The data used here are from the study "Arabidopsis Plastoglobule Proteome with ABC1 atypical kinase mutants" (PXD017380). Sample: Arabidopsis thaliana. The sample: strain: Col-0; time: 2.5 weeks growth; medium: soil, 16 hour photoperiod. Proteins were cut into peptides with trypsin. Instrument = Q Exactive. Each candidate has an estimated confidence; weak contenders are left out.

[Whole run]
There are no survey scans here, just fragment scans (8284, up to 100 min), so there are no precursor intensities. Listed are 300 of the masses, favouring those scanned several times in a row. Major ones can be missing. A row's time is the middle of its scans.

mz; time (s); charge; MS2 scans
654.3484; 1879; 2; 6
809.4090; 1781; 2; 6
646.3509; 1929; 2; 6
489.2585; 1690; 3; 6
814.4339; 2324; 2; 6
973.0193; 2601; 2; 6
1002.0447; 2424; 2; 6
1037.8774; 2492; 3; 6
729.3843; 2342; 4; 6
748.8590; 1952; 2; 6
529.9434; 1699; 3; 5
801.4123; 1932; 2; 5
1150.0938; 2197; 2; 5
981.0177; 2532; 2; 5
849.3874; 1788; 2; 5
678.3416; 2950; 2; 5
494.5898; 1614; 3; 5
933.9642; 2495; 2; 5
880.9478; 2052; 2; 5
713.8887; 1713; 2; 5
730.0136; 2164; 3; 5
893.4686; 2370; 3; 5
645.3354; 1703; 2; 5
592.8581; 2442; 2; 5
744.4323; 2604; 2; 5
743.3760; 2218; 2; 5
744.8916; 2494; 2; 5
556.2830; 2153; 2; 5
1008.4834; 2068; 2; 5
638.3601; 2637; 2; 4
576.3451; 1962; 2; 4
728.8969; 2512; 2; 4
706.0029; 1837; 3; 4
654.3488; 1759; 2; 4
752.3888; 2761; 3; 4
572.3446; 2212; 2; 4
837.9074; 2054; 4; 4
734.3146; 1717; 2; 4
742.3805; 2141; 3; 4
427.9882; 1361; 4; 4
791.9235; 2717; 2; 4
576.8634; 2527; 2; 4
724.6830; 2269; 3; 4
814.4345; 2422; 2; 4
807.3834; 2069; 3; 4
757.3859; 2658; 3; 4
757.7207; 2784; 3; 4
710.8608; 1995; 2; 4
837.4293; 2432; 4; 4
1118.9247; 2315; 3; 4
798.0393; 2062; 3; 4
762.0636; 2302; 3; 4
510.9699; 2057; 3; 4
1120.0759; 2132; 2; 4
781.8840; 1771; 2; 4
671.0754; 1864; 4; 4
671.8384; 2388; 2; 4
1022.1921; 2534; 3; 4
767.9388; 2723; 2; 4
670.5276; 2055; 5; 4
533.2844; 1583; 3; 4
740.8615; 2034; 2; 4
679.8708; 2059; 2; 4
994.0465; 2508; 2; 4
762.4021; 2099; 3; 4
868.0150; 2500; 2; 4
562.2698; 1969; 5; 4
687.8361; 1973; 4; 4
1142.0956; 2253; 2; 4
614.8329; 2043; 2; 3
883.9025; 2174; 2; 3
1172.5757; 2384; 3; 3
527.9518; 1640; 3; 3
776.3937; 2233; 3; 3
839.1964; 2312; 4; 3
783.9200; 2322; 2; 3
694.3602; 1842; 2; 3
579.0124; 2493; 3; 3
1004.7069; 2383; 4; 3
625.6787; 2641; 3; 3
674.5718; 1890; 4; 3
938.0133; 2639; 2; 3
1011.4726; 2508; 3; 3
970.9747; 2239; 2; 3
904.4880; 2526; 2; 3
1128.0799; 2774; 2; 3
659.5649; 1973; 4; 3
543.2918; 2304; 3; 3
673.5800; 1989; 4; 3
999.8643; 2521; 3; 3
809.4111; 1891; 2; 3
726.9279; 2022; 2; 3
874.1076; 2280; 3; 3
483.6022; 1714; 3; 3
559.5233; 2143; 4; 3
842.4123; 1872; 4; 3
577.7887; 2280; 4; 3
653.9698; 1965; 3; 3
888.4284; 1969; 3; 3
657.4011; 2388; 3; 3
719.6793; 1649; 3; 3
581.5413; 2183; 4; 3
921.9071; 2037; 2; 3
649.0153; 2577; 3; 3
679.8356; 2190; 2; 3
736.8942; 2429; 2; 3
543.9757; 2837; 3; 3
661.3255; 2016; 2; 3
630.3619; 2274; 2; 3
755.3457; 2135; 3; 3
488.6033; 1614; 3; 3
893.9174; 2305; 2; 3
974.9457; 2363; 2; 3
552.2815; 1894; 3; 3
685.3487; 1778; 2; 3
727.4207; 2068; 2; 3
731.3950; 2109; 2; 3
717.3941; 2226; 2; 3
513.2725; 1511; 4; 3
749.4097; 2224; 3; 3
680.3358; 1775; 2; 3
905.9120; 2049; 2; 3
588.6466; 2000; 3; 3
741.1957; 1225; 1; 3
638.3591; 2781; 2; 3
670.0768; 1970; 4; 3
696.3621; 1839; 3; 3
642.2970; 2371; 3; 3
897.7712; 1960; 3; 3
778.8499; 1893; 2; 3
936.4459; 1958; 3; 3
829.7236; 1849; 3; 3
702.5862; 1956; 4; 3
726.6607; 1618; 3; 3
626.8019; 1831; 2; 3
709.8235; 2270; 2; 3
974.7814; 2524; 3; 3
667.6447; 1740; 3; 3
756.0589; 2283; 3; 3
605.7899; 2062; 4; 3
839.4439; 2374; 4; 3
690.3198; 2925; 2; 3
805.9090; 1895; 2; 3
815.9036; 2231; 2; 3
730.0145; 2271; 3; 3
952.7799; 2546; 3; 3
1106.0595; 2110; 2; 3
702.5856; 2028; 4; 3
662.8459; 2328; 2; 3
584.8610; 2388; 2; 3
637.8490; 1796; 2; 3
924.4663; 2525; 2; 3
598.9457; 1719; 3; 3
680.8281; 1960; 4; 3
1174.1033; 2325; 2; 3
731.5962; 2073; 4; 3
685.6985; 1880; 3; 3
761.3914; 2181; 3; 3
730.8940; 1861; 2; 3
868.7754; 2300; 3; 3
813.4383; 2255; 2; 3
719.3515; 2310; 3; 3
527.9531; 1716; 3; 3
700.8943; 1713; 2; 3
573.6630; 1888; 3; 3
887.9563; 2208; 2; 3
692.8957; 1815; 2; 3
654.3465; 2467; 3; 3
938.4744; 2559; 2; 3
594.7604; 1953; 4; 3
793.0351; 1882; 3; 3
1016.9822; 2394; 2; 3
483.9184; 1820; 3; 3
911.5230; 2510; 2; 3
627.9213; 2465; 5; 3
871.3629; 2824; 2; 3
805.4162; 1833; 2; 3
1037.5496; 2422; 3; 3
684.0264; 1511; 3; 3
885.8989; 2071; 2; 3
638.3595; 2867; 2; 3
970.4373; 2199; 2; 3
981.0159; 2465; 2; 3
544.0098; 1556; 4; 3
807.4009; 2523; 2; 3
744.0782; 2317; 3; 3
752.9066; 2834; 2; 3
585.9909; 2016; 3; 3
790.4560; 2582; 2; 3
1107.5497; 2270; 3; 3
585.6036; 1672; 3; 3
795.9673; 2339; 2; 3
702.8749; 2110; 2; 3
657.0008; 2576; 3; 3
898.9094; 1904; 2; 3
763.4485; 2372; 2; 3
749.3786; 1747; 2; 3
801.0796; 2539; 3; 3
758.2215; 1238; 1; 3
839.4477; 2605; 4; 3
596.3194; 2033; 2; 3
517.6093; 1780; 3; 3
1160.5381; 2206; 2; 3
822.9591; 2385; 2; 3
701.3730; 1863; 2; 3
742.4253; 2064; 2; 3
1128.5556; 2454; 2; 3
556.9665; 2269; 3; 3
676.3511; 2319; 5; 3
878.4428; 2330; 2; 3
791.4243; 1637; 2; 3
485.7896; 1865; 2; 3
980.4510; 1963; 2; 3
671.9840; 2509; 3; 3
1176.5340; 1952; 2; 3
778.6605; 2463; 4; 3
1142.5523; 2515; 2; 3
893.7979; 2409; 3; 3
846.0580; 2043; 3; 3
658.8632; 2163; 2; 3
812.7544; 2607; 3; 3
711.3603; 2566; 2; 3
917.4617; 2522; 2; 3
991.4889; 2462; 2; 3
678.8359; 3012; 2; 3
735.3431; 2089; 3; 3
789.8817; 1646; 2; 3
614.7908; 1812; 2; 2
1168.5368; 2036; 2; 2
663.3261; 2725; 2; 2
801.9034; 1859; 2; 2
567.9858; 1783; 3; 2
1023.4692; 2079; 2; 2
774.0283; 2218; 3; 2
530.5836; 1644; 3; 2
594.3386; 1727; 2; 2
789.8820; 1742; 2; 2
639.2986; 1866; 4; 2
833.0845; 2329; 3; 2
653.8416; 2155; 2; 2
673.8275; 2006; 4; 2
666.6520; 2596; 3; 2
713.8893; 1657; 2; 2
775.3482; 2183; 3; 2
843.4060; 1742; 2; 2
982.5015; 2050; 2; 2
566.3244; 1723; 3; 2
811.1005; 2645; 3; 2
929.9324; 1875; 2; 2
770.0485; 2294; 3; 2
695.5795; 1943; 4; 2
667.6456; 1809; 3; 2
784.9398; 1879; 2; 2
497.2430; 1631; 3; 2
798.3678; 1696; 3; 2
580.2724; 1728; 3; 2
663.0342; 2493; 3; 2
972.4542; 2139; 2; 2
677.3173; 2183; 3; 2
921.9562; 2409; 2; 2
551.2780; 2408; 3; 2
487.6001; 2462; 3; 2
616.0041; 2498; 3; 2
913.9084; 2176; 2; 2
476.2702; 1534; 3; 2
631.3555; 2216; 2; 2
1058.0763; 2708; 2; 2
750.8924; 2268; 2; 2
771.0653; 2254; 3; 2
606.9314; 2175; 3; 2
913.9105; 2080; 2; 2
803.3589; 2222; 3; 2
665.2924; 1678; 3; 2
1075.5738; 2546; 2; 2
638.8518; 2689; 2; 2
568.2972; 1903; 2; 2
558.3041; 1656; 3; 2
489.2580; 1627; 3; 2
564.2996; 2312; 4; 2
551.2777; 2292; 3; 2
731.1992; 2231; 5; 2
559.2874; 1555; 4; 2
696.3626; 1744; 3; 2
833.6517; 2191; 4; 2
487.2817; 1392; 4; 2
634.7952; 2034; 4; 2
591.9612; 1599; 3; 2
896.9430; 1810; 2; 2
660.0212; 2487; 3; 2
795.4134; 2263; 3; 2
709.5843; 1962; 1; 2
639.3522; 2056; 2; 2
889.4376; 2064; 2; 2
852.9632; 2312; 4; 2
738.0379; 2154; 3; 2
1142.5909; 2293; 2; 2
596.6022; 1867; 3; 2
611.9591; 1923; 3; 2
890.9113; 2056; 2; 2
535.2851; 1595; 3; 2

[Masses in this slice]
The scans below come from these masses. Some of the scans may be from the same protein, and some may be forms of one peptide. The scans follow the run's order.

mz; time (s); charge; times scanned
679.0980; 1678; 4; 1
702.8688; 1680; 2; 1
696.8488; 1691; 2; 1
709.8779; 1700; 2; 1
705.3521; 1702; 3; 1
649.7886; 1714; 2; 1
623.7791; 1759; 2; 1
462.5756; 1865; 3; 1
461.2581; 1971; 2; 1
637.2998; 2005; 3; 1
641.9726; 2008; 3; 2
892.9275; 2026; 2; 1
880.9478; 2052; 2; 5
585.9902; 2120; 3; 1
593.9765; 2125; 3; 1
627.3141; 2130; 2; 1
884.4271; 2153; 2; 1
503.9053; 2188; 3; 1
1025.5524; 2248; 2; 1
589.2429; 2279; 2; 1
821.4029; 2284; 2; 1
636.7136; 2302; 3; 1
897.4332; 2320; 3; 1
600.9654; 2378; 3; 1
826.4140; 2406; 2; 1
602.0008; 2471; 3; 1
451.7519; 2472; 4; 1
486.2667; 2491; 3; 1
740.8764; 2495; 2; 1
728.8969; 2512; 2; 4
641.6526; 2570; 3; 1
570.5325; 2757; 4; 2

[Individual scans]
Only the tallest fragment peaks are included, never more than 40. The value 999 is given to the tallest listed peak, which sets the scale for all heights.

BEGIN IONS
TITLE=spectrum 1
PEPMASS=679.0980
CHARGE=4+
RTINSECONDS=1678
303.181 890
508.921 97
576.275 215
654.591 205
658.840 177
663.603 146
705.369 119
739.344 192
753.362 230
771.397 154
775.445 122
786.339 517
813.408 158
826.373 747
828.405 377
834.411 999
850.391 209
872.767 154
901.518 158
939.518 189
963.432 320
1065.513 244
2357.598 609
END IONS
Proposed sequence: VLDQKFGIIKGTM(ox)TTTHSYTGDQR (very likely)
From: Glyceraldehyde-3-phosphate dehydrogenase GAPA1, chloroplastic (GAPA1, P25856) (or a close relative)
Peak assignments: 303.181 y2, 576.275 y5, 739.344 y6, 826.373 y7, 963.432 y8, 786.339 y14(2+), 850.391 y15(2+), 1065.513 y19(2+), 834.411 y22(3+), 901.518 b8

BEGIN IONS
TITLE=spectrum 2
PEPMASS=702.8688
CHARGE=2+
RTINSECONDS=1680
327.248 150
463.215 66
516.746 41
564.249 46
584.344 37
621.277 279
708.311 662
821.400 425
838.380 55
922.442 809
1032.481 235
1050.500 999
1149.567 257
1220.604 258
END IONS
Proposed sequence: IAAVQTLSGTGAC(cam)R (near certain)
From: Aspartate aminotransferase, mitochondrial (ASP1, P46643)
Peak assignments: 463.215 y4, 564.249 y5, 621.277 y6, 708.311 y7, 821.400 y8, 922.442 y9, 1050.500 y10, 1149.567 y11, 1220.604 y12, 584.344 b6, 1032.481 y10-18, 516.746 y10-18(2+)

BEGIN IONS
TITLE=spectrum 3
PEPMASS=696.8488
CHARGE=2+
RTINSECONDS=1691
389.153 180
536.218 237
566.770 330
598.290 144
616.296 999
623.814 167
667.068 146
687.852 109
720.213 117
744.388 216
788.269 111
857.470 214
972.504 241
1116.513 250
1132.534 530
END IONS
Proposed sequence: FLC(cam)DLKPGDEAK (very likely)
From: Ferredoxin--NADP reductase, leaf isozyme 1, chloroplastic (LFNR1, Q9FKW6)
Peak assignments: 616.296 y6, 744.388 y7, 857.470 y8, 972.504 y9, 1132.534 y10, 566.770 y10(2+), 536.218 b4, 598.290 y6-18, 389.153 internal LC(cam)D

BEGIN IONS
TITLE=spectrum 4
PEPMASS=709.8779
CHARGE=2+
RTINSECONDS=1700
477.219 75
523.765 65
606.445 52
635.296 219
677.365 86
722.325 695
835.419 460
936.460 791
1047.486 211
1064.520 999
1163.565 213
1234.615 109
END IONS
Relative to scan 2, this peptide measures about 14.02 Da heavier. Moved by the same mass: that scan's y6 to 635.296, y7 to 722.325, y8 to 835.419, y9 to 936.460, y10 to 1064.520.
Proposed sequence: IAAVQTLSGTGAC(cam)R(me) (very likely)
From: Aspartate aminotransferase, mitochondrial (ASP1, P46643)
Peak assignments: 477.219 y4, 635.296 y6, 722.325 y7, 835.419 y8, 936.460 y9, 1064.520 y10, 1163.565 y11, 1234.615 y12, 1047.486 y10-17, 523.765 y10-18(2+)

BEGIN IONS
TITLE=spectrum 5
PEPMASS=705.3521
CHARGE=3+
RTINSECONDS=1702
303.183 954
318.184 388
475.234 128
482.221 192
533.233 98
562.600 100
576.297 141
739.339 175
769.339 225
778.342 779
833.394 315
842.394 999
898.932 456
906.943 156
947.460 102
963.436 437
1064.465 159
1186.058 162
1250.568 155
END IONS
Relative to scan 1, this peptide measures about 599.33 Da lighter. Shared peaks include that scan's y2, y6 and y8.
Proposed sequence: FGIIKGTMTTTHSYTGDQR (very likely)
From: Glyceraldehyde-3-phosphate dehydrogenase GAPA1, chloroplastic (GAPA1, P25856) (or a close relative)
Peak assignments: 303.183 y2, 475.234 y4, 739.339 y6, 963.436 y8, 482.221 y8(2+), 1064.465 y9, 778.342 y14(2+), 842.394 y15(2+), 898.932 y16(2+), 318.184 b3, 769.339 y14-18(2+), 833.394 y15-18(2+)

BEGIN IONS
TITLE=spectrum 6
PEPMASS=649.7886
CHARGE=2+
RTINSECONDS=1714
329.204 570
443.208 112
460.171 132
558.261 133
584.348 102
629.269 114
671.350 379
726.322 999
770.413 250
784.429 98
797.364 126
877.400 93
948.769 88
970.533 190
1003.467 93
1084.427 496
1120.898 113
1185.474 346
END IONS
Proposed sequence: ITGDDAPGETWH (near certain)
From: Ferredoxin--NADP reductase, leaf isozyme 1, chloroplastic (LFNR1, Q9FKW6)
Peak assignments: 443.208 y3, 629.269 y5, 726.322 y6, 797.364 y7, 1084.427 y10, 1185.474 y11

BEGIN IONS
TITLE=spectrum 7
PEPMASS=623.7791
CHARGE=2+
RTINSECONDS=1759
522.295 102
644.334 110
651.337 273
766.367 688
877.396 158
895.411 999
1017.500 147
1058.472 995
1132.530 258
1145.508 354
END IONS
Proposed sequence: TSYEDEEFVK (near certain)
From: Probable N-acetyl-gamma-glutamyl-phosphate reductase, chloroplastic (At2g19940, Q93Z70)
Peak assignments: 522.295 y4, 651.337 y5, 766.367 y6, 895.411 y7, 1058.472 y8, 1145.508 y9, 877.396 y7-18

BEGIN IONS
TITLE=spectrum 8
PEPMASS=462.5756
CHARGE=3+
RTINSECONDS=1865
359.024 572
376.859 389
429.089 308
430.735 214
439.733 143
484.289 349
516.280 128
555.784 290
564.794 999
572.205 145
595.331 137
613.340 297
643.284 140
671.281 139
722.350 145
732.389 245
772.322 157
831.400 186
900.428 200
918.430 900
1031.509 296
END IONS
Proposed sequence: LGSPLSW(diox)EHVTK (very likely)
From: Aspartate aminotransferase, mitochondrial (ASP1, P46643)
Peak assignments: 484.289 y4, 613.340 y5, 831.400 y6, 918.430 y7, 1031.509 y8, 564.794 y9(2+), 376.859 y9(3+), 595.331 y5-18, 900.428 y7-18, 555.784 y9-18(2+)

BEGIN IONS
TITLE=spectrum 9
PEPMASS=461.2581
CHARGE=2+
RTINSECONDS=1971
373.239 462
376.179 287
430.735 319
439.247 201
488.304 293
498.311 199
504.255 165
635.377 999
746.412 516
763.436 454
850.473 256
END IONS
Proposed sequence: ASQFDLLK (near certain)
From: N-acyl-aliphatic-L-amino acid amidohydrolase (F20D10.340, Q9SZM2)
Peak assignments: 488.304 y4, 635.377 y5, 763.436 y6, 850.473 y7, 746.412 y6-17

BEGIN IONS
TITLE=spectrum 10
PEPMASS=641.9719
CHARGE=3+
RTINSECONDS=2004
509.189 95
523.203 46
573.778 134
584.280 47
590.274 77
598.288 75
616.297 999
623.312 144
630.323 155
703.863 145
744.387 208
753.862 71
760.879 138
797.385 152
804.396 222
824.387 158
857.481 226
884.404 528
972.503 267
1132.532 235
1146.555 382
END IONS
Relative to scan 3, this peptide measures about 531.21 Da heavier. Recurring here: that scan's y6, y7, y8 and y9.
Proposed sequence: GVC(cam)SNFLC(pam)DLKPGDEAK (very likely)
From: Ferredoxin--NADP reductase, leaf isozyme 1, chloroplastic (LFNR1, Q9FKW6)
Peak assignments: 616.297 y6, 744.387 y7, 857.481 y8, 972.503 y9, 1146.555 y10, 573.778 y10(2+), 630.323 y11(2+), 703.863 y12(2+), 760.879 y13(2+), 804.396 y14(2+), 884.404 y15(2+), 598.288 y6-18, 509.189 internal C(cam)SNF

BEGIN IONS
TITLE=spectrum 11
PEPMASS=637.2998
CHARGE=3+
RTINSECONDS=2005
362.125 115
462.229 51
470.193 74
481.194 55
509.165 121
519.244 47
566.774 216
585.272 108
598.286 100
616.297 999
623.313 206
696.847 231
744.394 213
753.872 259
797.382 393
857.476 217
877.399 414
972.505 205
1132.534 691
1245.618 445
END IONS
Against scan 10, the neutral mass is about 14.02 Da lighter. The peaks in common include scan 10's y6, y7, y8 and y9. Shifted by that mass, divided by the ion's charge: that scan's y10 to 1132.534, y10(2+) to 566.774, y11(2+) to 623.313, y12(2+) to 696.847, y13(2+) to 753.872.
Proposed sequence: GVC(cam)SNFLC(cam)DLKPGDEAK (near certain)
From: Ferredoxin--NADP reductase, leaf isozyme 1, chloroplastic (LFNR1, Q9FKW6)
Peak assignments: 519.244 y5, 616.297 y6, 744.394 y7, 857.476 y8, 972.505 y9, 1132.534 y10, 566.774 y10(2+), 1245.618 y11, 623.313 y11(2+), 696.847 y12(2+), 753.872 y13(2+), 797.382 y14(2+), 877.399 y15(2+), 585.272 y15(3+), 598.286 y6-18, 470.193 internal PGDEA

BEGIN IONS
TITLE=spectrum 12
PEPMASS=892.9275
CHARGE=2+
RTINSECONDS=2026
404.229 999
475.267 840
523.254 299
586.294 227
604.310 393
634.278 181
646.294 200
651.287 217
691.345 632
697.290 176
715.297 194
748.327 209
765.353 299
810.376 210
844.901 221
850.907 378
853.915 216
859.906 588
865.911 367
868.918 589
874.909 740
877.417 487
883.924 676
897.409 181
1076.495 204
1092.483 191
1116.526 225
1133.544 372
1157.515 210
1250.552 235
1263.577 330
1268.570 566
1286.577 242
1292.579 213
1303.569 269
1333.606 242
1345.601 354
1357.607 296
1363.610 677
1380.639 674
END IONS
Proposed sequence: VSAGLAENQSLSEAWAK and an aluminium ion in place of three protons (+23.958 Da), position not fixed by the fragments (toss-up)
From: Photosystem II CP47 reaction center protein (psbB, P56777), if the peptide is right
Peak assignments: 404.229 y3, 475.267 y4, 604.310 y5, 691.345 y6, 1133.544 y10, 1286.577 y11, 1357.607 y12, 586.294 y5-18, 1116.526 y10-17, 1268.570 y11-18, 634.278 b7-18, 748.327 b8-18, 1076.495 b11-18, 1292.579 b13-18, 1363.610 b14-18, 883.924 parent-18(2+)

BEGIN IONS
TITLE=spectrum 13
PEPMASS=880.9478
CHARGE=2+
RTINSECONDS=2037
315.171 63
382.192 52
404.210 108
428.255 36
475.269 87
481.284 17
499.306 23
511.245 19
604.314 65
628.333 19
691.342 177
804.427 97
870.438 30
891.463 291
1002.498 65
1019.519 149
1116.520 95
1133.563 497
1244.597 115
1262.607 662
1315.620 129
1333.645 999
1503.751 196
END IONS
Proposed sequence: VSAGLAENQSLSEAWAK (near certain)
From: Photosystem II CP47 reaction center protein (psbB, P56777)
Peak assignments: 475.269 y4, 604.314 y5, 691.342 y6, 804.427 y7, 891.463 y8, 1019.519 y9, 1133.563 y10, 1262.607 y11, 1333.645 y12, 1503.751 y14, 315.171 b4, 428.255 b5, 628.333 b7, 870.438 b9, 1002.498 y9-17, 1244.597 y11-18, 481.284 b6-18

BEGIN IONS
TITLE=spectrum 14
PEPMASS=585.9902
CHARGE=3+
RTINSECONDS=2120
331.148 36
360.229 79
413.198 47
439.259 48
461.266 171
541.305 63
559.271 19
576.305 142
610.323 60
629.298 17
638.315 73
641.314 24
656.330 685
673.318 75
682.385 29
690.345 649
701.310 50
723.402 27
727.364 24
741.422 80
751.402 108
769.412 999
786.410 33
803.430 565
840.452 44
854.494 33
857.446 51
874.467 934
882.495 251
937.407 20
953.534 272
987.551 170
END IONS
Proposed sequence: KDSPLDIIAINDTGGVK (near certain)
From: Glyceraldehyde-3-phosphate dehydrogenase GAPA1, chloroplastic (GAPA1, P25856)
Peak assignments: 360.229 y4, 576.305 y6, 690.345 y7, 803.430 y8, 874.467 y9, 987.551 y10, 541.305 b5, 656.330 b6, 769.412 b7, 882.495 b8, 953.534 b9, 559.271 y6-17, 673.318 y7-17, 786.410 y8-17, 857.446 y9-17, 638.315 b6-18, 751.402 b7-18, 741.422 a7, 439.259 internal PLDI

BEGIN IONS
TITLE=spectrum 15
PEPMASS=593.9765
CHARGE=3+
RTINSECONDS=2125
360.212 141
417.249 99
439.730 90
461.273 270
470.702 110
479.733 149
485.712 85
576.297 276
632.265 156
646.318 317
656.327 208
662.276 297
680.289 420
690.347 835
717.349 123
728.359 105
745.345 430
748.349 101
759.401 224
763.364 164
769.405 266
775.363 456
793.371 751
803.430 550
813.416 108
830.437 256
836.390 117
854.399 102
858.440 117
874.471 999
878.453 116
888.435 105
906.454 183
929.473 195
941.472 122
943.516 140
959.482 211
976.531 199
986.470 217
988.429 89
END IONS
Proposed sequence: KDSPLDIIAINDTGGVK with an aluminium ion in place of three protons (+23.958 Da); the site is not settled (toss-up)
From: Glyceraldehyde-3-phosphate dehydrogenase GAPA1, chloroplastic (GAPA1, P25856), if the peptide is right
Peak assignments: 461.273 y5, 576.297 y6, 690.347 y7, 803.430 y8, 874.471 y9, 680.289 b6, 793.371 b7, 906.454 b8, 662.276 b6-18, 775.363 b7-18, 888.435 b8-18, 959.482 b9-18

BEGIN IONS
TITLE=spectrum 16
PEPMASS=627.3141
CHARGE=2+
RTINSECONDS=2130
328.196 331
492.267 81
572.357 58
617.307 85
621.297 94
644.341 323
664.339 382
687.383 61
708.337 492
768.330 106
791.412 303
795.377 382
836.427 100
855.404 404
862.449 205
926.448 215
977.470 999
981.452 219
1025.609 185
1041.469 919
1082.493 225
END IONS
Proposed sequence: LVDAFSELM(ox)GR (near certain)
From: Pyruvate dehydrogenase E1 component subunit alpha-2, mitochondrial (IAR4, Q8H1Y0)
Peak assignments: 492.267 y4, 621.297 y5, 708.337 y6, 855.404 y7, 926.448 y8, 1041.469 y9, 644.341 y6-64, 791.412 y7-64, 862.449 y8-64, 977.470 y9-64

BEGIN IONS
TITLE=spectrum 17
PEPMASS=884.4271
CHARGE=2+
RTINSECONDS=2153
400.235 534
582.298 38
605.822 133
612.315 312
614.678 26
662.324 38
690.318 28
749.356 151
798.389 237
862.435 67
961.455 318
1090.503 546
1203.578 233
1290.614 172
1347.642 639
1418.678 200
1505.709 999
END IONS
Proposed sequence: YVSAGSIEYWPDPQR (near certain)
From: 2-methyl-6-phytyl-1,4-hydroquinone methyltransferase, chloroplastic (VTE3, Q9LY74)
Peak assignments: 400.235 y3, 612.315 y5, 798.389 y6, 961.455 y7, 1090.503 y8, 1203.578 y9, 1290.614 y10, 1347.642 y11, 1418.678 y12, 1505.709 y13

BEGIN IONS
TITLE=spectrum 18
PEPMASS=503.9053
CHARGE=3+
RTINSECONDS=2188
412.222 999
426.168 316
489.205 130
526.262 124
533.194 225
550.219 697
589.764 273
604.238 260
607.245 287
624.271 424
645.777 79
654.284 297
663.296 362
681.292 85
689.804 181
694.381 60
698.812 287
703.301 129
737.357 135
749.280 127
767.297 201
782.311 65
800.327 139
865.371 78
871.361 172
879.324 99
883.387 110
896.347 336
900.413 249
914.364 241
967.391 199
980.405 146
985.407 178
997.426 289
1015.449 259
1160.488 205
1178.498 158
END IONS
Proposed sequence: none found

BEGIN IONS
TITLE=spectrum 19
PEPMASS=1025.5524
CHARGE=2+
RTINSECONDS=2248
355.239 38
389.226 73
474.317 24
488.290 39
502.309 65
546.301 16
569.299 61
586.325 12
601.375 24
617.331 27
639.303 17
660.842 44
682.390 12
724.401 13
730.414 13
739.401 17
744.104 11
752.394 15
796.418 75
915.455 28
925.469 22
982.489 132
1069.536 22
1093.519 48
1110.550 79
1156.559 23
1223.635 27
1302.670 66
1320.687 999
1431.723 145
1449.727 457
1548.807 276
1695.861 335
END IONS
Proposed sequence: IAAVFVEPIQGEGGIYSATK (near certain)
From: Acetylornithine aminotransferase, chloroplastic/mitochondrial (WIN1, Q9M8M7)
Peak assignments: 569.299 y5, 682.390 y6, 739.401 y7, 796.418 y8, 925.469 y9, 982.489 y10, 1110.550 y11, 1223.635 y12, 1320.687 y13, 660.842 y13(2+), 1449.727 y14, 1548.807 y15, 1695.861 y16, 355.239 b4, 502.309 b5, 601.375 b6, 730.414 b7, 1093.519 y11-17, 1302.670 y13-18, 1431.723 y14-18

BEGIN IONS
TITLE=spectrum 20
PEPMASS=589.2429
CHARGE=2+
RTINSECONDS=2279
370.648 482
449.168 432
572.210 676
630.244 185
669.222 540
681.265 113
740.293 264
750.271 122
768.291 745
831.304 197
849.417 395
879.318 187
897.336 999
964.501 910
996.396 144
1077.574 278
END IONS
Proposed sequence: SEQWNVEVY plus an aluminium ion in place of three protons (+23.958 Da), site not determined (very likely)
From: Ferredoxin--NADP reductase, leaf isozyme 1, chloroplastic (LFNR1, Q9FKW6)
Peak assignments: 669.222 b5, 768.291 b6, 897.336 b7, 996.396 b8, 750.271 b6-18, 879.318 b7-18, 740.293 a6

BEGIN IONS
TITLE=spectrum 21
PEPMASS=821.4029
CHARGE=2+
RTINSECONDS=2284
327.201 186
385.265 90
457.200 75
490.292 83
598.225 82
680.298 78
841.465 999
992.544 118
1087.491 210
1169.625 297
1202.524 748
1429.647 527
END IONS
Proposed sequence: LVNLDSW(diox)YELETK (long shot)
From: At1g21440 (At1g21440, Q501F7), if the peptide is right
Peak assignments: 490.292 y4, 1087.491 y8, 1202.524 y9, 1429.647 y11, 327.201 b3

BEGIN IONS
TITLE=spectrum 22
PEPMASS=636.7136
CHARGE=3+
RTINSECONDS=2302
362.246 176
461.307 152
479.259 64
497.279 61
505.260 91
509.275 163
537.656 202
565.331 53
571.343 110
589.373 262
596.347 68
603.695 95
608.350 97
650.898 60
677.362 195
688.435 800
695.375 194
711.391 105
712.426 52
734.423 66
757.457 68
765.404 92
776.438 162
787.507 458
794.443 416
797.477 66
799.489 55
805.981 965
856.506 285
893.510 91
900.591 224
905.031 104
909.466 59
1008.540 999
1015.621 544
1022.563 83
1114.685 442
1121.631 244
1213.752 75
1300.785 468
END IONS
Proposed sequence: VPTPNVSVVDLVVQVSKK (near certain)
From: Glyceraldehyde-3-phosphate dehydrogenase GAPA1, chloroplastic (GAPA1, P25856) (or a close relative)
Peak assignments: 362.246 y3, 461.307 y4, 589.373 y5, 688.435 y6, 787.507 y7, 900.591 y8, 1015.621 y9, 1114.685 y10, 1213.752 y11, 1300.785 y12, 650.898 y12(2+), 757.457 y14(2+), 805.981 y15(2+), 537.656 y15(3+), 856.506 y16(2+), 571.343 y16(3+), 905.031 y17(2+), 509.275 b5, 608.350 b6, 695.375 b7, 794.443 b8, 893.510 b9, 1008.540 b10, 1121.631 b11, 797.477 y15-17(2+), 677.362 b7-18, 776.438 b8-18, 596.347 internal PNVSVV

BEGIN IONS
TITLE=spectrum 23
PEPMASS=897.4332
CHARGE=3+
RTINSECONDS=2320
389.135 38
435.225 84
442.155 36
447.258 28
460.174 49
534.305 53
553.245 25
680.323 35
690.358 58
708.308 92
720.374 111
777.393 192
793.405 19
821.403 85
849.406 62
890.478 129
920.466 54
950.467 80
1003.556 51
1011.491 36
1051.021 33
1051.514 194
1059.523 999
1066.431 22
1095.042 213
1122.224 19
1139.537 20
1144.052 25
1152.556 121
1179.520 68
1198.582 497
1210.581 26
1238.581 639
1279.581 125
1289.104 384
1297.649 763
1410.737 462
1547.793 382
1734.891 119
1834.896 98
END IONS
Proposed sequence: ITGDDAPGETWHIVFTTEGEVPYR (near certain)
From: Ferredoxin--NADP reductase, leaf isozyme 1, chloroplastic (LFNR1, Q9FKW6)
Peak assignments: 534.305 y4, 720.374 y6, 950.467 y8, 1051.514 y9, 1198.582 y10, 1297.649 y11, 1410.737 y12, 1547.793 y13, 1059.523 y18(2+), 1095.042 y19(2+), 1152.556 y20(2+), 1238.581 y22(2+), 1289.104 y23(2+), 1144.052 y20-17(2+), 389.135 internal TGDD

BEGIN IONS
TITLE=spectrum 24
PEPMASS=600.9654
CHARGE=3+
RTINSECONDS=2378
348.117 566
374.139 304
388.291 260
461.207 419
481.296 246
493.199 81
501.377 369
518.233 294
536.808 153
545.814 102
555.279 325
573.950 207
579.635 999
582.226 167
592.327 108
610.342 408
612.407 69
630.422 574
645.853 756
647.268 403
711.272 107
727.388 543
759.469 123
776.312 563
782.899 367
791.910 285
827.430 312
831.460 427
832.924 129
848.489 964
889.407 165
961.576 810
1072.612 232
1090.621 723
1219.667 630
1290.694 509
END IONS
Proposed sequence: M(ox)AEYAEELW(diox)ELLKK (very likely)
From: Ferredoxin--NADP reductase, leaf isozyme 1, chloroplastic (LFNR1, Q9FKW6)
Peak assignments: 388.291 y3, 501.377 y4, 630.422 y5, 848.489 y6, 961.576 y7, 481.296 y7(2+), 1090.621 y8, 545.814 y8(2+), 1219.667 y9, 610.342 y9(2+), 1290.694 y10, 645.853 y10(2+), 727.388 y11(2+), 791.910 y12(2+), 827.430 y13(2+), 348.117 b3, 582.226 b5, 711.272 b6, 612.407 y5-18, 831.460 y6-17, 1072.612 y8-18, 536.808 y8-18(2+), 782.899 y12-18(2+), 647.268 b6-64, 776.312 b7-64, 579.635 parent-64(3+), 461.207 internal ELW(diox), 493.199 internal EYAE

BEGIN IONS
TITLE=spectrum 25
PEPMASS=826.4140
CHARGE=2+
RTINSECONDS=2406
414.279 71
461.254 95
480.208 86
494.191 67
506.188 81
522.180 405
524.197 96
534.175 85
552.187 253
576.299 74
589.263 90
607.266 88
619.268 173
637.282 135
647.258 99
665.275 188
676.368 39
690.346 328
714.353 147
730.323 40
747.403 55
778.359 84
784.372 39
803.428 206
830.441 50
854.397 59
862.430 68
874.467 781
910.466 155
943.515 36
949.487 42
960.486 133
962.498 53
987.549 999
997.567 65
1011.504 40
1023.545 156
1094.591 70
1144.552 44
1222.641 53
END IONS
Proposed sequence: DSPLDIIAINDTGGVK with an aluminium ion in place of three protons (+23.958 Da) (unlocalised) (toss-up)
From: Glyceraldehyde-3-phosphate dehydrogenase GAPA1, chloroplastic (GAPA1, P25856), if the peptide is right
Peak assignments: 576.299 y6, 690.346 y7, 803.428 y8, 874.467 y9, 987.549 y10, 552.187 b5, 665.275 b6, 778.359 b7, 534.175 b5-18, 647.258 b6-18, 524.197 a5, 637.282 a6

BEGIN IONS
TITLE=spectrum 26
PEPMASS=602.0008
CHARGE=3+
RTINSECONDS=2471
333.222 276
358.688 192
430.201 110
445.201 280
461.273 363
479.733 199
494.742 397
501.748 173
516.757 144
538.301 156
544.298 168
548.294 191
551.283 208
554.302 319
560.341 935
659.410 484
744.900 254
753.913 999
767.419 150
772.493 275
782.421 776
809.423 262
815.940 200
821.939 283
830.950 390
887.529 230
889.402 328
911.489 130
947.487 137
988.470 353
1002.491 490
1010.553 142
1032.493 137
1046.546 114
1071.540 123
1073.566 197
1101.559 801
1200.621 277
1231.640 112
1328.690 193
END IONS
Proposed sequence: VPTPNVSVVDLVVQVSK and an aluminium ion in place of three protons (+23.958 Da), position not fixed by the fragments (toss-up)
From: Glyceraldehyde-3-phosphate dehydrogenase GAPA1, chloroplastic (GAPA1, P25856) (or a close relative), if the peptide is right
Peak assignments: 461.273 y4, 560.341 y5, 659.410 y6, 772.493 y7, 911.489 y8, 1010.553 y9, 753.913 y14(2+), 1032.493 b10, 744.900 y14-18(2+)

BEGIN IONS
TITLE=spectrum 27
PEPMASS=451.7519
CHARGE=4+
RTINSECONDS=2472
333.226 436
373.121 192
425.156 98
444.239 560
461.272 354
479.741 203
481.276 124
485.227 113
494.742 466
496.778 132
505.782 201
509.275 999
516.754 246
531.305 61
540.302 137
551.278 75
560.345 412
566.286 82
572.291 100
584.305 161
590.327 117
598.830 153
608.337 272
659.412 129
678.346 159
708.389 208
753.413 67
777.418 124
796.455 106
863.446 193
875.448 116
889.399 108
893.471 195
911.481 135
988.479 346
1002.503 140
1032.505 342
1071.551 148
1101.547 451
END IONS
Against scan 22, the neutral mass is about 104.14 Da lighter. Shared peaks include scan 22's b5 and b6. Shifted by that mass, divided by the ion's charge: that scan's y9 to 911.481 (y8 here), y12(2+) to 598.830 (y11(2+) here).
Proposed sequence: VPTPNVSVVDLVVQVSK, carrying an aluminium ion in place of three protons (+23.958 Da) at an undetermined site (very likely)
From: Glyceraldehyde-3-phosphate dehydrogenase GAPA1, chloroplastic (GAPA1, P25856) (or a close relative)
Peak assignments: 461.272 y4, 560.345 y5, 659.412 y6, 911.481 y8, 505.782 y9(2+), 598.830 y11(2+), 509.275 b5, 608.337 b6, 1032.505 b10, 444.239 y4-17, 893.471 y8-18, 496.778 y9-18(2+), 590.327 b6-18, 678.346 b7-17, 777.418 b8-17, 481.276 a5

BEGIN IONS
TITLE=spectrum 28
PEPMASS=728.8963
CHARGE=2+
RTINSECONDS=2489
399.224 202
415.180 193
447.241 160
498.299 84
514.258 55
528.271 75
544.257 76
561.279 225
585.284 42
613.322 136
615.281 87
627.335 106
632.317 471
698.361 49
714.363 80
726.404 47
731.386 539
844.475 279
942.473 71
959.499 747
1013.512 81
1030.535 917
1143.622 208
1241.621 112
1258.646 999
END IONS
Proposed sequence: VVDLADIVANNWK (near certain)
From: Glyceraldehyde-3-phosphate dehydrogenase GAPA1, chloroplastic (GAPA1, P25856) (or a close relative)
Peak assignments: 447.241 y3, 561.279 y4, 632.317 y5, 731.386 y6, 844.475 y7, 959.499 y8, 1030.535 y9, 1143.622 y10, 1258.646 y11, 498.299 b5, 613.322 b6, 726.404 b7, 544.257 y4-17, 714.363 y6-17, 942.473 y8-17, 1013.512 y9-17, 1241.621 y11-17, 399.224 internal VDLA

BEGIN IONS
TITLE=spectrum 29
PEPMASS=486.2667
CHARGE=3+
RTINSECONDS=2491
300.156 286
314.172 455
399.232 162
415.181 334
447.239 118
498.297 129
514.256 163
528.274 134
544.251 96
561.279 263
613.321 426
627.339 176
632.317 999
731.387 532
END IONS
Same neutral mass as scan 28, at another charge and at about the same time. Recurring here: scan 28's b5, b6, y3, y4, y5 and y6.
Proposed sequence: VVDLADIVANNWK (near certain)
From: Glyceraldehyde-3-phosphate dehydrogenase GAPA1, chloroplastic (GAPA1, P25856) (or a close relative)
Peak assignments: 447.239 y3, 561.279 y4, 632.317 y5, 731.387 y6, 314.172 b3, 498.297 b5, 613.321 b6, 544.251 y4-17, 300.156 internal DLA, 415.181 internal DLAD

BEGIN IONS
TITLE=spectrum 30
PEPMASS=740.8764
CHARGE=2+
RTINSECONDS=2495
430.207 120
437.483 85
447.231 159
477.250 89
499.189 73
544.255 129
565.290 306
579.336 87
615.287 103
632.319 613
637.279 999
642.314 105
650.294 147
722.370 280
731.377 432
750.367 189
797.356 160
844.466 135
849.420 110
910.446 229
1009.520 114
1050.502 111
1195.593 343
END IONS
Proposed sequence: VVDLADIVANNWK and an aluminium ion in place of three protons (+23.958 Da), position not fixed by the fragments (toss-up)
From: Glyceraldehyde-3-phosphate dehydrogenase GAPA1, chloroplastic (GAPA1, P25856) (or a close relative), if the peptide is right
Peak assignments: 447.231 y3, 632.319 y5, 731.377 y6, 844.466 y7, 637.279 b6, 750.367 b7, 849.420 b8, 430.207 y3-17, 544.255 y4-17, 615.287 y5-17, 722.370 a7

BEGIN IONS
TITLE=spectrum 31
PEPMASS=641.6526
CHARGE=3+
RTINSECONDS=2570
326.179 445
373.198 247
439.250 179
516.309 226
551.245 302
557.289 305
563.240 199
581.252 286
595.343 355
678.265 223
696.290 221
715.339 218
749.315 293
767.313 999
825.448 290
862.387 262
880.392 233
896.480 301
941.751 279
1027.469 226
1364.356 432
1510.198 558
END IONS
Proposed sequence: DPILGVTEAFLADPSPEK with an aluminium ion in place of three protons (+23.958 Da); the site is not settled (toss-up)
From: Aspartate aminotransferase, mitochondrial (ASP1, P46643), if the peptide is right
Peak assignments: 557.289 y5, 696.290 y6, 767.313 y7, 880.392 y8, 1027.469 y9, 439.250 b4, 595.343 b6, 825.448 b8, 896.480 b9, 678.265 y6-18, 749.315 y7-18, 862.387 y8-18

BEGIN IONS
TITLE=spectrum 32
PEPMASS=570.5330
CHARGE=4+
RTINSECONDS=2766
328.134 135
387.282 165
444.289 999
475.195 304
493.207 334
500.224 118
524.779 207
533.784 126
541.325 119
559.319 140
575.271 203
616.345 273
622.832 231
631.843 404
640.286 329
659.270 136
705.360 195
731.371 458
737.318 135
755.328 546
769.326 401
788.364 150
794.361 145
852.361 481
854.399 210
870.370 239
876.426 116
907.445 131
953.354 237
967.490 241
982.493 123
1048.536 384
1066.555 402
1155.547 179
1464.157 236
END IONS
Proposed sequence: M(ox)PTFFETFPVVLVDGDGIVR and an aluminium ion in place of three protons (+23.958 Da), position not fixed by the fragments (very likely)
From: Photosystem II CP47 reaction center protein (psbB, P56777)
Peak assignments: 444.289 y4, 559.319 y5, 616.345 y6, 755.328 y7, 854.399 y8, 967.490 y9, 1066.555 y10, 533.784 y10(2+), 631.843 y12(2+), 705.360 y13(2+), 493.207 b4, 640.286 b5, 769.326 b6, 870.370 b7, 737.318 y7-18, 1048.536 y10-18, 524.779 y10-18(2+), 622.832 y12-18(2+), 328.134 b3-18, 475.195 b4-18, 852.361 b7-18

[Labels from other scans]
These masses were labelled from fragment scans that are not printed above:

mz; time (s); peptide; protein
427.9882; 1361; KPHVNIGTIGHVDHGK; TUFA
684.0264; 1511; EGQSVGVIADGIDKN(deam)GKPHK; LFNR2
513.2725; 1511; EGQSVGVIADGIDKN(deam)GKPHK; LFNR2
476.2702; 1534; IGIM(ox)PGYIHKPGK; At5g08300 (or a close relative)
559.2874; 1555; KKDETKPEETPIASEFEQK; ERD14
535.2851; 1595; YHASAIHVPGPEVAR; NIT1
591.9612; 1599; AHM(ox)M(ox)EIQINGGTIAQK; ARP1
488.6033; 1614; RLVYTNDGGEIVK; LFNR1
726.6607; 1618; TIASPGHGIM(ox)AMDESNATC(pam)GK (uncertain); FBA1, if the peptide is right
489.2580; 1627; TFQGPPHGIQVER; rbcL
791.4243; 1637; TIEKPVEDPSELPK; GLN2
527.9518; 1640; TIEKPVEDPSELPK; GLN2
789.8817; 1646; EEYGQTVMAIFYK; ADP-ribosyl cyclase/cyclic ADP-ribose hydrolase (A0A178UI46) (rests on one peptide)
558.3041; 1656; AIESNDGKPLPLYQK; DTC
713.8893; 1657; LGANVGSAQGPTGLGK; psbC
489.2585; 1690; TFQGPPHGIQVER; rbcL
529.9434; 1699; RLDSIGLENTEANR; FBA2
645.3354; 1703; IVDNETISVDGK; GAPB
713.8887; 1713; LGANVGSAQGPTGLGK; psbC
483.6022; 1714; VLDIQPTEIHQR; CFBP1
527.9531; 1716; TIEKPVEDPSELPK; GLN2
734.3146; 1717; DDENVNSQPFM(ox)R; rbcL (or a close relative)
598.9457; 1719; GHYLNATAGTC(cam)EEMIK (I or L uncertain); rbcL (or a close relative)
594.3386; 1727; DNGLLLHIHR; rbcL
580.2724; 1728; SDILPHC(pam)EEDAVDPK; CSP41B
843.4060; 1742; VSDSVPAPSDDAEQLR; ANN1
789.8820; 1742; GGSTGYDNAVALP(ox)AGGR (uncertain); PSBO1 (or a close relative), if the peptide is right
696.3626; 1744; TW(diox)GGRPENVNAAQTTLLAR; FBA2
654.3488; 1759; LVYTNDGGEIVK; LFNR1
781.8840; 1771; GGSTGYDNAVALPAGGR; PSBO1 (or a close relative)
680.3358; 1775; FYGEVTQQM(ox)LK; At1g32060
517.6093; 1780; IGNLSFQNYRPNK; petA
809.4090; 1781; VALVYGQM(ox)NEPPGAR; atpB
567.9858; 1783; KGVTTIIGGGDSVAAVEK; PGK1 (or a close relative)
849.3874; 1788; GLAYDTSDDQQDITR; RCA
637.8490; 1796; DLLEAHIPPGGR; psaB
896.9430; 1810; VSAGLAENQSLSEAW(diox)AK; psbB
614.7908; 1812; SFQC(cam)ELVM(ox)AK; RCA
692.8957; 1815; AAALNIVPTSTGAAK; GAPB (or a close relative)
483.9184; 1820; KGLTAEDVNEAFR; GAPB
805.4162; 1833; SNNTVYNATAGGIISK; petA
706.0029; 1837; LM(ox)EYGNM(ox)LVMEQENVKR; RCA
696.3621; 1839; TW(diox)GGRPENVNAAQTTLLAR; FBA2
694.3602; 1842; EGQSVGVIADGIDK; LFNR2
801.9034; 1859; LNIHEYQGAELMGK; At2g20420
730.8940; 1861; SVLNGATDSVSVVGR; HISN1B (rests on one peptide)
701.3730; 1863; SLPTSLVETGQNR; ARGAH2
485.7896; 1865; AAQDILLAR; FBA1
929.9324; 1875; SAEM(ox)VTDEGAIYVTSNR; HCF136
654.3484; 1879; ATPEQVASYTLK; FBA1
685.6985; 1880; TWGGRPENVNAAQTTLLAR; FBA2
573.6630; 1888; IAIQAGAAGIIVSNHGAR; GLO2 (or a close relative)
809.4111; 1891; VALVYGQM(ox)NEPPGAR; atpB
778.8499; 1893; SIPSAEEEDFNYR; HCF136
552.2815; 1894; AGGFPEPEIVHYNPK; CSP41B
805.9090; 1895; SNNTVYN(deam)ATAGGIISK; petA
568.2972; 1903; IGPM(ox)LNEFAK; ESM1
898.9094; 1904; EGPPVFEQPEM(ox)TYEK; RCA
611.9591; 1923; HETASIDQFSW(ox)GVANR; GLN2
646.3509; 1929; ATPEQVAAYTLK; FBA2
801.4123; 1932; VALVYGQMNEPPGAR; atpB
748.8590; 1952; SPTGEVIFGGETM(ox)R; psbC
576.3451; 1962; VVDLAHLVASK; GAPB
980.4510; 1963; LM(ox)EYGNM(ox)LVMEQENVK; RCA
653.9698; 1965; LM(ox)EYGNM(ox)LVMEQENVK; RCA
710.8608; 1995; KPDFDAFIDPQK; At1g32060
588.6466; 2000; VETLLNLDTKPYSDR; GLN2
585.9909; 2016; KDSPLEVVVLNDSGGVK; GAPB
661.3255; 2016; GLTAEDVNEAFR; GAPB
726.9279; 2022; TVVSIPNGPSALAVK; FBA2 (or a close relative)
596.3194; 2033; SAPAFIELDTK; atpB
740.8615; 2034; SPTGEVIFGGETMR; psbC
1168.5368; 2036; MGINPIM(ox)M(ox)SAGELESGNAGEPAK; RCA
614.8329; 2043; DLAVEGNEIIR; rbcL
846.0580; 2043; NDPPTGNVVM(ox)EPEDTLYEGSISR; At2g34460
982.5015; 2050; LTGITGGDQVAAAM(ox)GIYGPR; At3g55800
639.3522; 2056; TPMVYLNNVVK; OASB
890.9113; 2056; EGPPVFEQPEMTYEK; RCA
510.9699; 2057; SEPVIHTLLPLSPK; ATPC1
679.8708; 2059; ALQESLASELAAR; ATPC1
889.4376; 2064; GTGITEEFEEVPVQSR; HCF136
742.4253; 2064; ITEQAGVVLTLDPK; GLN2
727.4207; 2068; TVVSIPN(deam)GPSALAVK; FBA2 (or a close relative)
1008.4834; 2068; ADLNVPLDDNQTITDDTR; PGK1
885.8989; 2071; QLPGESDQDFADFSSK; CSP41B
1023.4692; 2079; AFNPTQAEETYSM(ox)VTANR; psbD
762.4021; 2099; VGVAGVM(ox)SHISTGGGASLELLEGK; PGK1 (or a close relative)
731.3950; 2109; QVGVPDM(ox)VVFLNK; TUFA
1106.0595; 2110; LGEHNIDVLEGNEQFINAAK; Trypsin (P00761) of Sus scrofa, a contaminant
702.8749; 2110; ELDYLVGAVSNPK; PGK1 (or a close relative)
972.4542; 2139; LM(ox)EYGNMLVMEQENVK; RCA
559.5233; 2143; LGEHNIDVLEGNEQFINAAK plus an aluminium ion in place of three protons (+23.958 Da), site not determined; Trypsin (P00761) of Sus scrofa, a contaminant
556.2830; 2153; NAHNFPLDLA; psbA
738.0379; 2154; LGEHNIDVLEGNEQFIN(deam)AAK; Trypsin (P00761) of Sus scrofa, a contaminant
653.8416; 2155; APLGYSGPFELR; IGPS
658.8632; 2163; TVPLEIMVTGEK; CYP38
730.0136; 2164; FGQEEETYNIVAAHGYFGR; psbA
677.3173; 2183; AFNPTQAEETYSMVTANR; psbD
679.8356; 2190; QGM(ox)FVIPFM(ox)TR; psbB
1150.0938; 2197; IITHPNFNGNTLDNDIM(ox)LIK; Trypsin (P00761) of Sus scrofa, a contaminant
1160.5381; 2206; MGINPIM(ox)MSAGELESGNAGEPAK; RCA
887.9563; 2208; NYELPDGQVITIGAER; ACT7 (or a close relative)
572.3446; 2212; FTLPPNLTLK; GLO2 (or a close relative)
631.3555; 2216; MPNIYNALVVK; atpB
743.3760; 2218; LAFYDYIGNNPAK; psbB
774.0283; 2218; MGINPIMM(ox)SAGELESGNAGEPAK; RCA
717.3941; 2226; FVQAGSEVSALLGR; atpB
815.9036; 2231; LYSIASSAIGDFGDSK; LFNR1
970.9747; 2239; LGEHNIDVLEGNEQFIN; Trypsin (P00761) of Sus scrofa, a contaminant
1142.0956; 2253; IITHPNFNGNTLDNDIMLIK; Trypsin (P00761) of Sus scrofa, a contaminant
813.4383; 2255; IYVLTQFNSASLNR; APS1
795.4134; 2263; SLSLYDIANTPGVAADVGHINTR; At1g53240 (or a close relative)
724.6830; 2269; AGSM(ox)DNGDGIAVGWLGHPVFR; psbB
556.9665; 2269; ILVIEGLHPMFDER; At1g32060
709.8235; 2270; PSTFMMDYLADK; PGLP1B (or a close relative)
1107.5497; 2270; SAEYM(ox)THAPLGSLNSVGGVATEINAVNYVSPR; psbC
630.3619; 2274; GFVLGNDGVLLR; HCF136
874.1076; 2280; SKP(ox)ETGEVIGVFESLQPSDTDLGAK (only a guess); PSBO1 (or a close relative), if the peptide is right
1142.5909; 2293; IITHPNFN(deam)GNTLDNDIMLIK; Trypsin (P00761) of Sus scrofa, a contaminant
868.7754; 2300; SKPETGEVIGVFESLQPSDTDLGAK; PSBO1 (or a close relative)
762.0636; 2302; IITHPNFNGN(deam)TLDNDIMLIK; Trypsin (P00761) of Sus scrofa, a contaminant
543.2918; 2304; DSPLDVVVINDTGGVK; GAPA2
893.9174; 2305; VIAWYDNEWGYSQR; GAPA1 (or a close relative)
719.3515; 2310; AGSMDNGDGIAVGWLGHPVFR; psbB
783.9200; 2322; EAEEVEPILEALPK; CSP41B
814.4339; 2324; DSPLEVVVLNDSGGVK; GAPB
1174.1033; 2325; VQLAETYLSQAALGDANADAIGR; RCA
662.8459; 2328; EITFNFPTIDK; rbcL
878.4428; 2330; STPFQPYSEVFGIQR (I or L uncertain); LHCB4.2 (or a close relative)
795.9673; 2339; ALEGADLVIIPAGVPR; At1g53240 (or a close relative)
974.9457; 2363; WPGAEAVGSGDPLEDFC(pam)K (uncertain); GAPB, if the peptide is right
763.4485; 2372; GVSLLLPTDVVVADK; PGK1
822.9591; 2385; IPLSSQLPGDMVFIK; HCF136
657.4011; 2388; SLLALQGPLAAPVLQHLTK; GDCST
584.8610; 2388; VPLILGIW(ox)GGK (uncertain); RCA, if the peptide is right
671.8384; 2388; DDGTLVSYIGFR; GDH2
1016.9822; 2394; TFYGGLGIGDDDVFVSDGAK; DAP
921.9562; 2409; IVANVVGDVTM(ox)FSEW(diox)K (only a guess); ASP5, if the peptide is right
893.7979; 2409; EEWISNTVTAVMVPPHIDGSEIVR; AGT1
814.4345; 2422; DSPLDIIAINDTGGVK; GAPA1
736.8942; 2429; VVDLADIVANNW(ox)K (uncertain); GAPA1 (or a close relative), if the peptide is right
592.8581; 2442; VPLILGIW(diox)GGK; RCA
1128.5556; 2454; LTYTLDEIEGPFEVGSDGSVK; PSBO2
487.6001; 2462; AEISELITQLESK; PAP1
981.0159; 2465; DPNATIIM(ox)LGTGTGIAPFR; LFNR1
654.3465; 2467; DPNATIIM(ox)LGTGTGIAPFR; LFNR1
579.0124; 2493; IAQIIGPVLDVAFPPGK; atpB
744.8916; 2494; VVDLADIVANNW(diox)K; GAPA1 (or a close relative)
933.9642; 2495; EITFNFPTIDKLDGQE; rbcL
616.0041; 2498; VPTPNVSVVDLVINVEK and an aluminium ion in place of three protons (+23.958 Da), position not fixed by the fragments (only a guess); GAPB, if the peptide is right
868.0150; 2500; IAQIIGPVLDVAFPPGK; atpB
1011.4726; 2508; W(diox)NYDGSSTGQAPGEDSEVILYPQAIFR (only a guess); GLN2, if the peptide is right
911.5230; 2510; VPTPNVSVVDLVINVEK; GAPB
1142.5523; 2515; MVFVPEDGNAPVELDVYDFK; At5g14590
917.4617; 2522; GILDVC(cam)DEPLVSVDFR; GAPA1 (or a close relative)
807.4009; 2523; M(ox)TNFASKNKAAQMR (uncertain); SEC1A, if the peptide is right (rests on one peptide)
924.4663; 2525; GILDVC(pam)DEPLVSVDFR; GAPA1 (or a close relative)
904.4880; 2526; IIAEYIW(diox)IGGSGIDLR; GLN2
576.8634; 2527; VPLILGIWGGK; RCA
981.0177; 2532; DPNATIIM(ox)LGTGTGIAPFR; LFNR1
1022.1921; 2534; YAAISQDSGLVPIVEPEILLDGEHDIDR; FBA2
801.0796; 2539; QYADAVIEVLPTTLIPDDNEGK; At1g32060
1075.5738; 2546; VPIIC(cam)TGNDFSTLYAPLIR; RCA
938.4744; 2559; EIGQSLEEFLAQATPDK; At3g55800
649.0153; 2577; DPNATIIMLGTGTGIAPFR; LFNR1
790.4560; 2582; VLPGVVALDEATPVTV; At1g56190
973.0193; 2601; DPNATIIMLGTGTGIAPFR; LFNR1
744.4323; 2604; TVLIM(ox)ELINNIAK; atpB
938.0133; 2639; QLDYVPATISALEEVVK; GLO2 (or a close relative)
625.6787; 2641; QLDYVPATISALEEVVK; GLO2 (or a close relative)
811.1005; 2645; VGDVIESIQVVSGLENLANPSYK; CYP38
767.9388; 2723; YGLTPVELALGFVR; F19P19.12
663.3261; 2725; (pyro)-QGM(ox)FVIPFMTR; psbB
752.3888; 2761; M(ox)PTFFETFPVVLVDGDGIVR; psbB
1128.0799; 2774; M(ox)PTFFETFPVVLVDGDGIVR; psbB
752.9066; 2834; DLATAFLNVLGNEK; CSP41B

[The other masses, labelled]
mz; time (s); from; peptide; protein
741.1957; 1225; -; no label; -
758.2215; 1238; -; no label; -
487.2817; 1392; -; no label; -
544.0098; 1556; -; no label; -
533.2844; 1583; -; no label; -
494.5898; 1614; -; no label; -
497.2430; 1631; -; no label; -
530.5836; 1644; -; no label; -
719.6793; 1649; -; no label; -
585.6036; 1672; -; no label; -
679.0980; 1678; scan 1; VLDQKFGIIKGTM(ox)TTTHSYTGDQR; GAPA1 (or a close relative)
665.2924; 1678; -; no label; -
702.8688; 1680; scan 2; IAAVQTLSGTGAC(cam)R; ASP1
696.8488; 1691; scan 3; FLC(cam)DLKPGDEAK; LFNR1
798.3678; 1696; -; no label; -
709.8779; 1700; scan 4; IAAVQTLSGTGAC(cam)R(me); ASP1
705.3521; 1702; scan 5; FGIIKGTMTTTHSYTGDQR; GAPA1 (or a close relative)
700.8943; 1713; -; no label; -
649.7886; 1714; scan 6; ITGDDAPGETWH; LFNR1
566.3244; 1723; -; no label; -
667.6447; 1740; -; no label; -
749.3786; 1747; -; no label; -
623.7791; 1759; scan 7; TSYEDEEFVK; At2g19940
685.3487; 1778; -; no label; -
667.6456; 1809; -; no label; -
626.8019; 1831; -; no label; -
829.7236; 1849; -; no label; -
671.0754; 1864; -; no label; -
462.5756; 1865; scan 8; LGSPLSW(diox)EHVTK; ASP1
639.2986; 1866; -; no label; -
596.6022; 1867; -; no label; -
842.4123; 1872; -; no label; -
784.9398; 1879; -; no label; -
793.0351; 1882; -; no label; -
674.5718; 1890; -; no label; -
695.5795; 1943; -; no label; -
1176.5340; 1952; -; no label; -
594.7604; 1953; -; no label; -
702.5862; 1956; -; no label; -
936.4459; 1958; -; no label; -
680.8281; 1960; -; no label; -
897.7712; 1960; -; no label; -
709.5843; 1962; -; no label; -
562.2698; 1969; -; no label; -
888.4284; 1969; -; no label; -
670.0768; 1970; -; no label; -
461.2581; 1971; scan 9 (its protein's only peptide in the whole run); ASQFDLLK; F20D10.340 (rests on one peptide)
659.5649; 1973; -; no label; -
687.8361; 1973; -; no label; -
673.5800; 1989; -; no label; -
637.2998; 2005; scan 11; GVC(cam)SNFLC(cam)DLKPGDEAK; LFNR1
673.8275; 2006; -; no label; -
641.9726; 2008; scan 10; GVC(cam)SNFLC(pam)DLKPGDEAK; LFNR1
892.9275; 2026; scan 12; VSAGLAENQSLSEAWAK and an aluminium ion in place of three protons (+23.958 Da), position not fixed by the fragments (only a guess); psbB, if the peptide is right
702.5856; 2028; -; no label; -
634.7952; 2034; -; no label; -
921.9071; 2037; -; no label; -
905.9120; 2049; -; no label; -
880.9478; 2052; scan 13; VSAGLAENQSLSEAWAK; psbB
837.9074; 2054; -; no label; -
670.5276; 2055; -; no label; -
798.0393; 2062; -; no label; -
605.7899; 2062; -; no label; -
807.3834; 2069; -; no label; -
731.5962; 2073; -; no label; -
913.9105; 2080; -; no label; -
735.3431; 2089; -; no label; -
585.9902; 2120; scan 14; KDSPLDIIAINDTGGVK; GAPA1
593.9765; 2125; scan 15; KDSPLDIIAINDTGGVK and an aluminium ion in place of three protons (+23.958 Da), position not fixed by the fragments (only a guess); GAPA1, if the peptide is right
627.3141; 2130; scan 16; LVDAFSELM(ox)GR; IAR4
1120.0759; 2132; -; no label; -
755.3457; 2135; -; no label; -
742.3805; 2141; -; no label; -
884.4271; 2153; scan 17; YVSAGSIEYWPDPQR; VTE3
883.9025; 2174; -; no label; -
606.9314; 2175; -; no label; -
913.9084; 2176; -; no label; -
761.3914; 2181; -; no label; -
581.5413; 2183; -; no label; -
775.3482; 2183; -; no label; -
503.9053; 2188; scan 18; no label; -
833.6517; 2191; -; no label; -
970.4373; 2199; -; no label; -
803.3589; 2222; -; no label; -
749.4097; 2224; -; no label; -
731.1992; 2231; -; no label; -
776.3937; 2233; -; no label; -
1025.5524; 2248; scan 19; IAAVFVEPIQGEGGIYSATK; WIN1
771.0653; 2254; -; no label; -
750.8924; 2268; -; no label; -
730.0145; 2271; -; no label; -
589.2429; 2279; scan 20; SEQWNVEVY with an aluminium ion in place of three protons (+23.958 Da); the site is not settled; LFNR1
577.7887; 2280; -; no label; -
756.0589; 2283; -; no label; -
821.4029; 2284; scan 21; LVNLDSW(diox)YELETK (only a guess); At1g21440 (Q501F7), if the peptide is right
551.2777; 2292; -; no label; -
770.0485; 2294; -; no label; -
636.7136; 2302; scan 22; VPTPNVSVVDLVVQVSKK; GAPA1 (or a close relative)
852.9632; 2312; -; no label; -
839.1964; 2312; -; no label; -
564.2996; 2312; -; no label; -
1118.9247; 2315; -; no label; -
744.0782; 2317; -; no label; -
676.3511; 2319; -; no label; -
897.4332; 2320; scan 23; ITGDDAPGETWHIVFTTEGEVPYR; LFNR1
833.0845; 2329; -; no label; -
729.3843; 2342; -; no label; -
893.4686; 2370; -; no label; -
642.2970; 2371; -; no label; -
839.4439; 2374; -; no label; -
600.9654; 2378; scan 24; M(ox)AEYAEELW(diox)ELLKK; LFNR1
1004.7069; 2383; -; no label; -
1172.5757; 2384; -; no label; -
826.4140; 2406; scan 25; DSPLDIIAINDTGGVK and an aluminium ion in place of three protons (+23.958 Da), position not fixed by the fragments (only a guess); GAPA1, if the peptide is right
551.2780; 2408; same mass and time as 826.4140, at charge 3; DSPLDIIAINDTGGVK and an aluminium ion in place of three protons (+23.958 Da), position not fixed by the fragments (only a guess); GAPA1, if the peptide is right
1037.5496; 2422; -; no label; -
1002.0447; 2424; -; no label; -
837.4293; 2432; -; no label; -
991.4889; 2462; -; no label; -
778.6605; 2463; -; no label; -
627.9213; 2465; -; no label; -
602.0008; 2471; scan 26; VPTPNVSVVDLVVQVSK and an aluminium ion in place of three protons (+23.958 Da), position not fixed by the fragments (only a guess); GAPA1 (or a close relative), if the peptide is right
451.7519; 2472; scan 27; VPTPNVSVVDLVVQVSK with an aluminium ion in place of three protons (+23.958 Da); the site is not settled; GAPA1 (or a close relative)
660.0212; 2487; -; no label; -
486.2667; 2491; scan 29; VVDLADIVANNWK; GAPA1 (or a close relative)
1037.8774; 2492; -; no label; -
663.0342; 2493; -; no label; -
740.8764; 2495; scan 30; VVDLADIVANNWK and an aluminium ion in place of three protons (+23.958 Da), position not fixed by the fragments (only a guess); GAPA1 (or a close relative), if the peptide is right
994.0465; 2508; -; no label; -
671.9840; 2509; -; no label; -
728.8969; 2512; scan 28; VVDLADIVANNWK; GAPA1 (or a close relative)
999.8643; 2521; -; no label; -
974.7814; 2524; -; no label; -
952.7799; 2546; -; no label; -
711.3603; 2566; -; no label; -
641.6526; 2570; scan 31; DPILGVTEAFLADPSPEK plus an aluminium ion in place of three protons (+23.958 Da), site not determined (only a guess); ASP1, if the peptide is right
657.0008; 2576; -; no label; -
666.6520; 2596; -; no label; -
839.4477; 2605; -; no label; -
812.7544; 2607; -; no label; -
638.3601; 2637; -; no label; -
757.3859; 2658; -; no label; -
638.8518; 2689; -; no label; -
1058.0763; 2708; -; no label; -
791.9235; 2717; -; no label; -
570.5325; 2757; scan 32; M(ox)PTFFETFPVVLVDGDGIVR, carrying an aluminium ion in place of three protons (+23.958 Da) at an undetermined site; psbB
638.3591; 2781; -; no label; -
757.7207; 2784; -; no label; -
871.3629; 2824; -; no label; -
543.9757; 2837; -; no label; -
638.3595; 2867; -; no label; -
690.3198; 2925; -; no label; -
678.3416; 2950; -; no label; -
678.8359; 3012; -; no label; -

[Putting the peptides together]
- Scans 1, 5, 14, 22, 27, 28 and 29: 6 peptides of Glyceraldehyde-3-phosphate dehydrogenase GAPA1, chloroplastic (GAPA1, P25856). These scans cover residues 84-100, 224-247, 295-312 and 384-396 of its 396 residues. 5 of the peptides could also come from a close relative. Scans 15, 25, 26 and 30 may belong here too.
- Scans 2, 4 and 8: 2 peptides of Aspartate aminotransferase, mitochondrial (ASP1, P46643). These scans cover residues 125-138 and 363-374 of its 430 residues. Scan 31 may belong here too.
- Scans 3, 6, 10, 11, 20, 23 and 24: 6 peptides of Ferredoxin--NADP reductase, leaf isozyme 1, chloroplastic (LFNR1, Q9FKW6). These scans cover residues 94-117, 176-192, 297-310 and 352-360 of its 360 residues.
- Scans 13 and 32: 2 peptides of Photosystem II CP47 reaction center protein (psbB, P56777). These scans cover residues 288-304 and 359-378 of its 508 residues. Scan 12 may belong here too.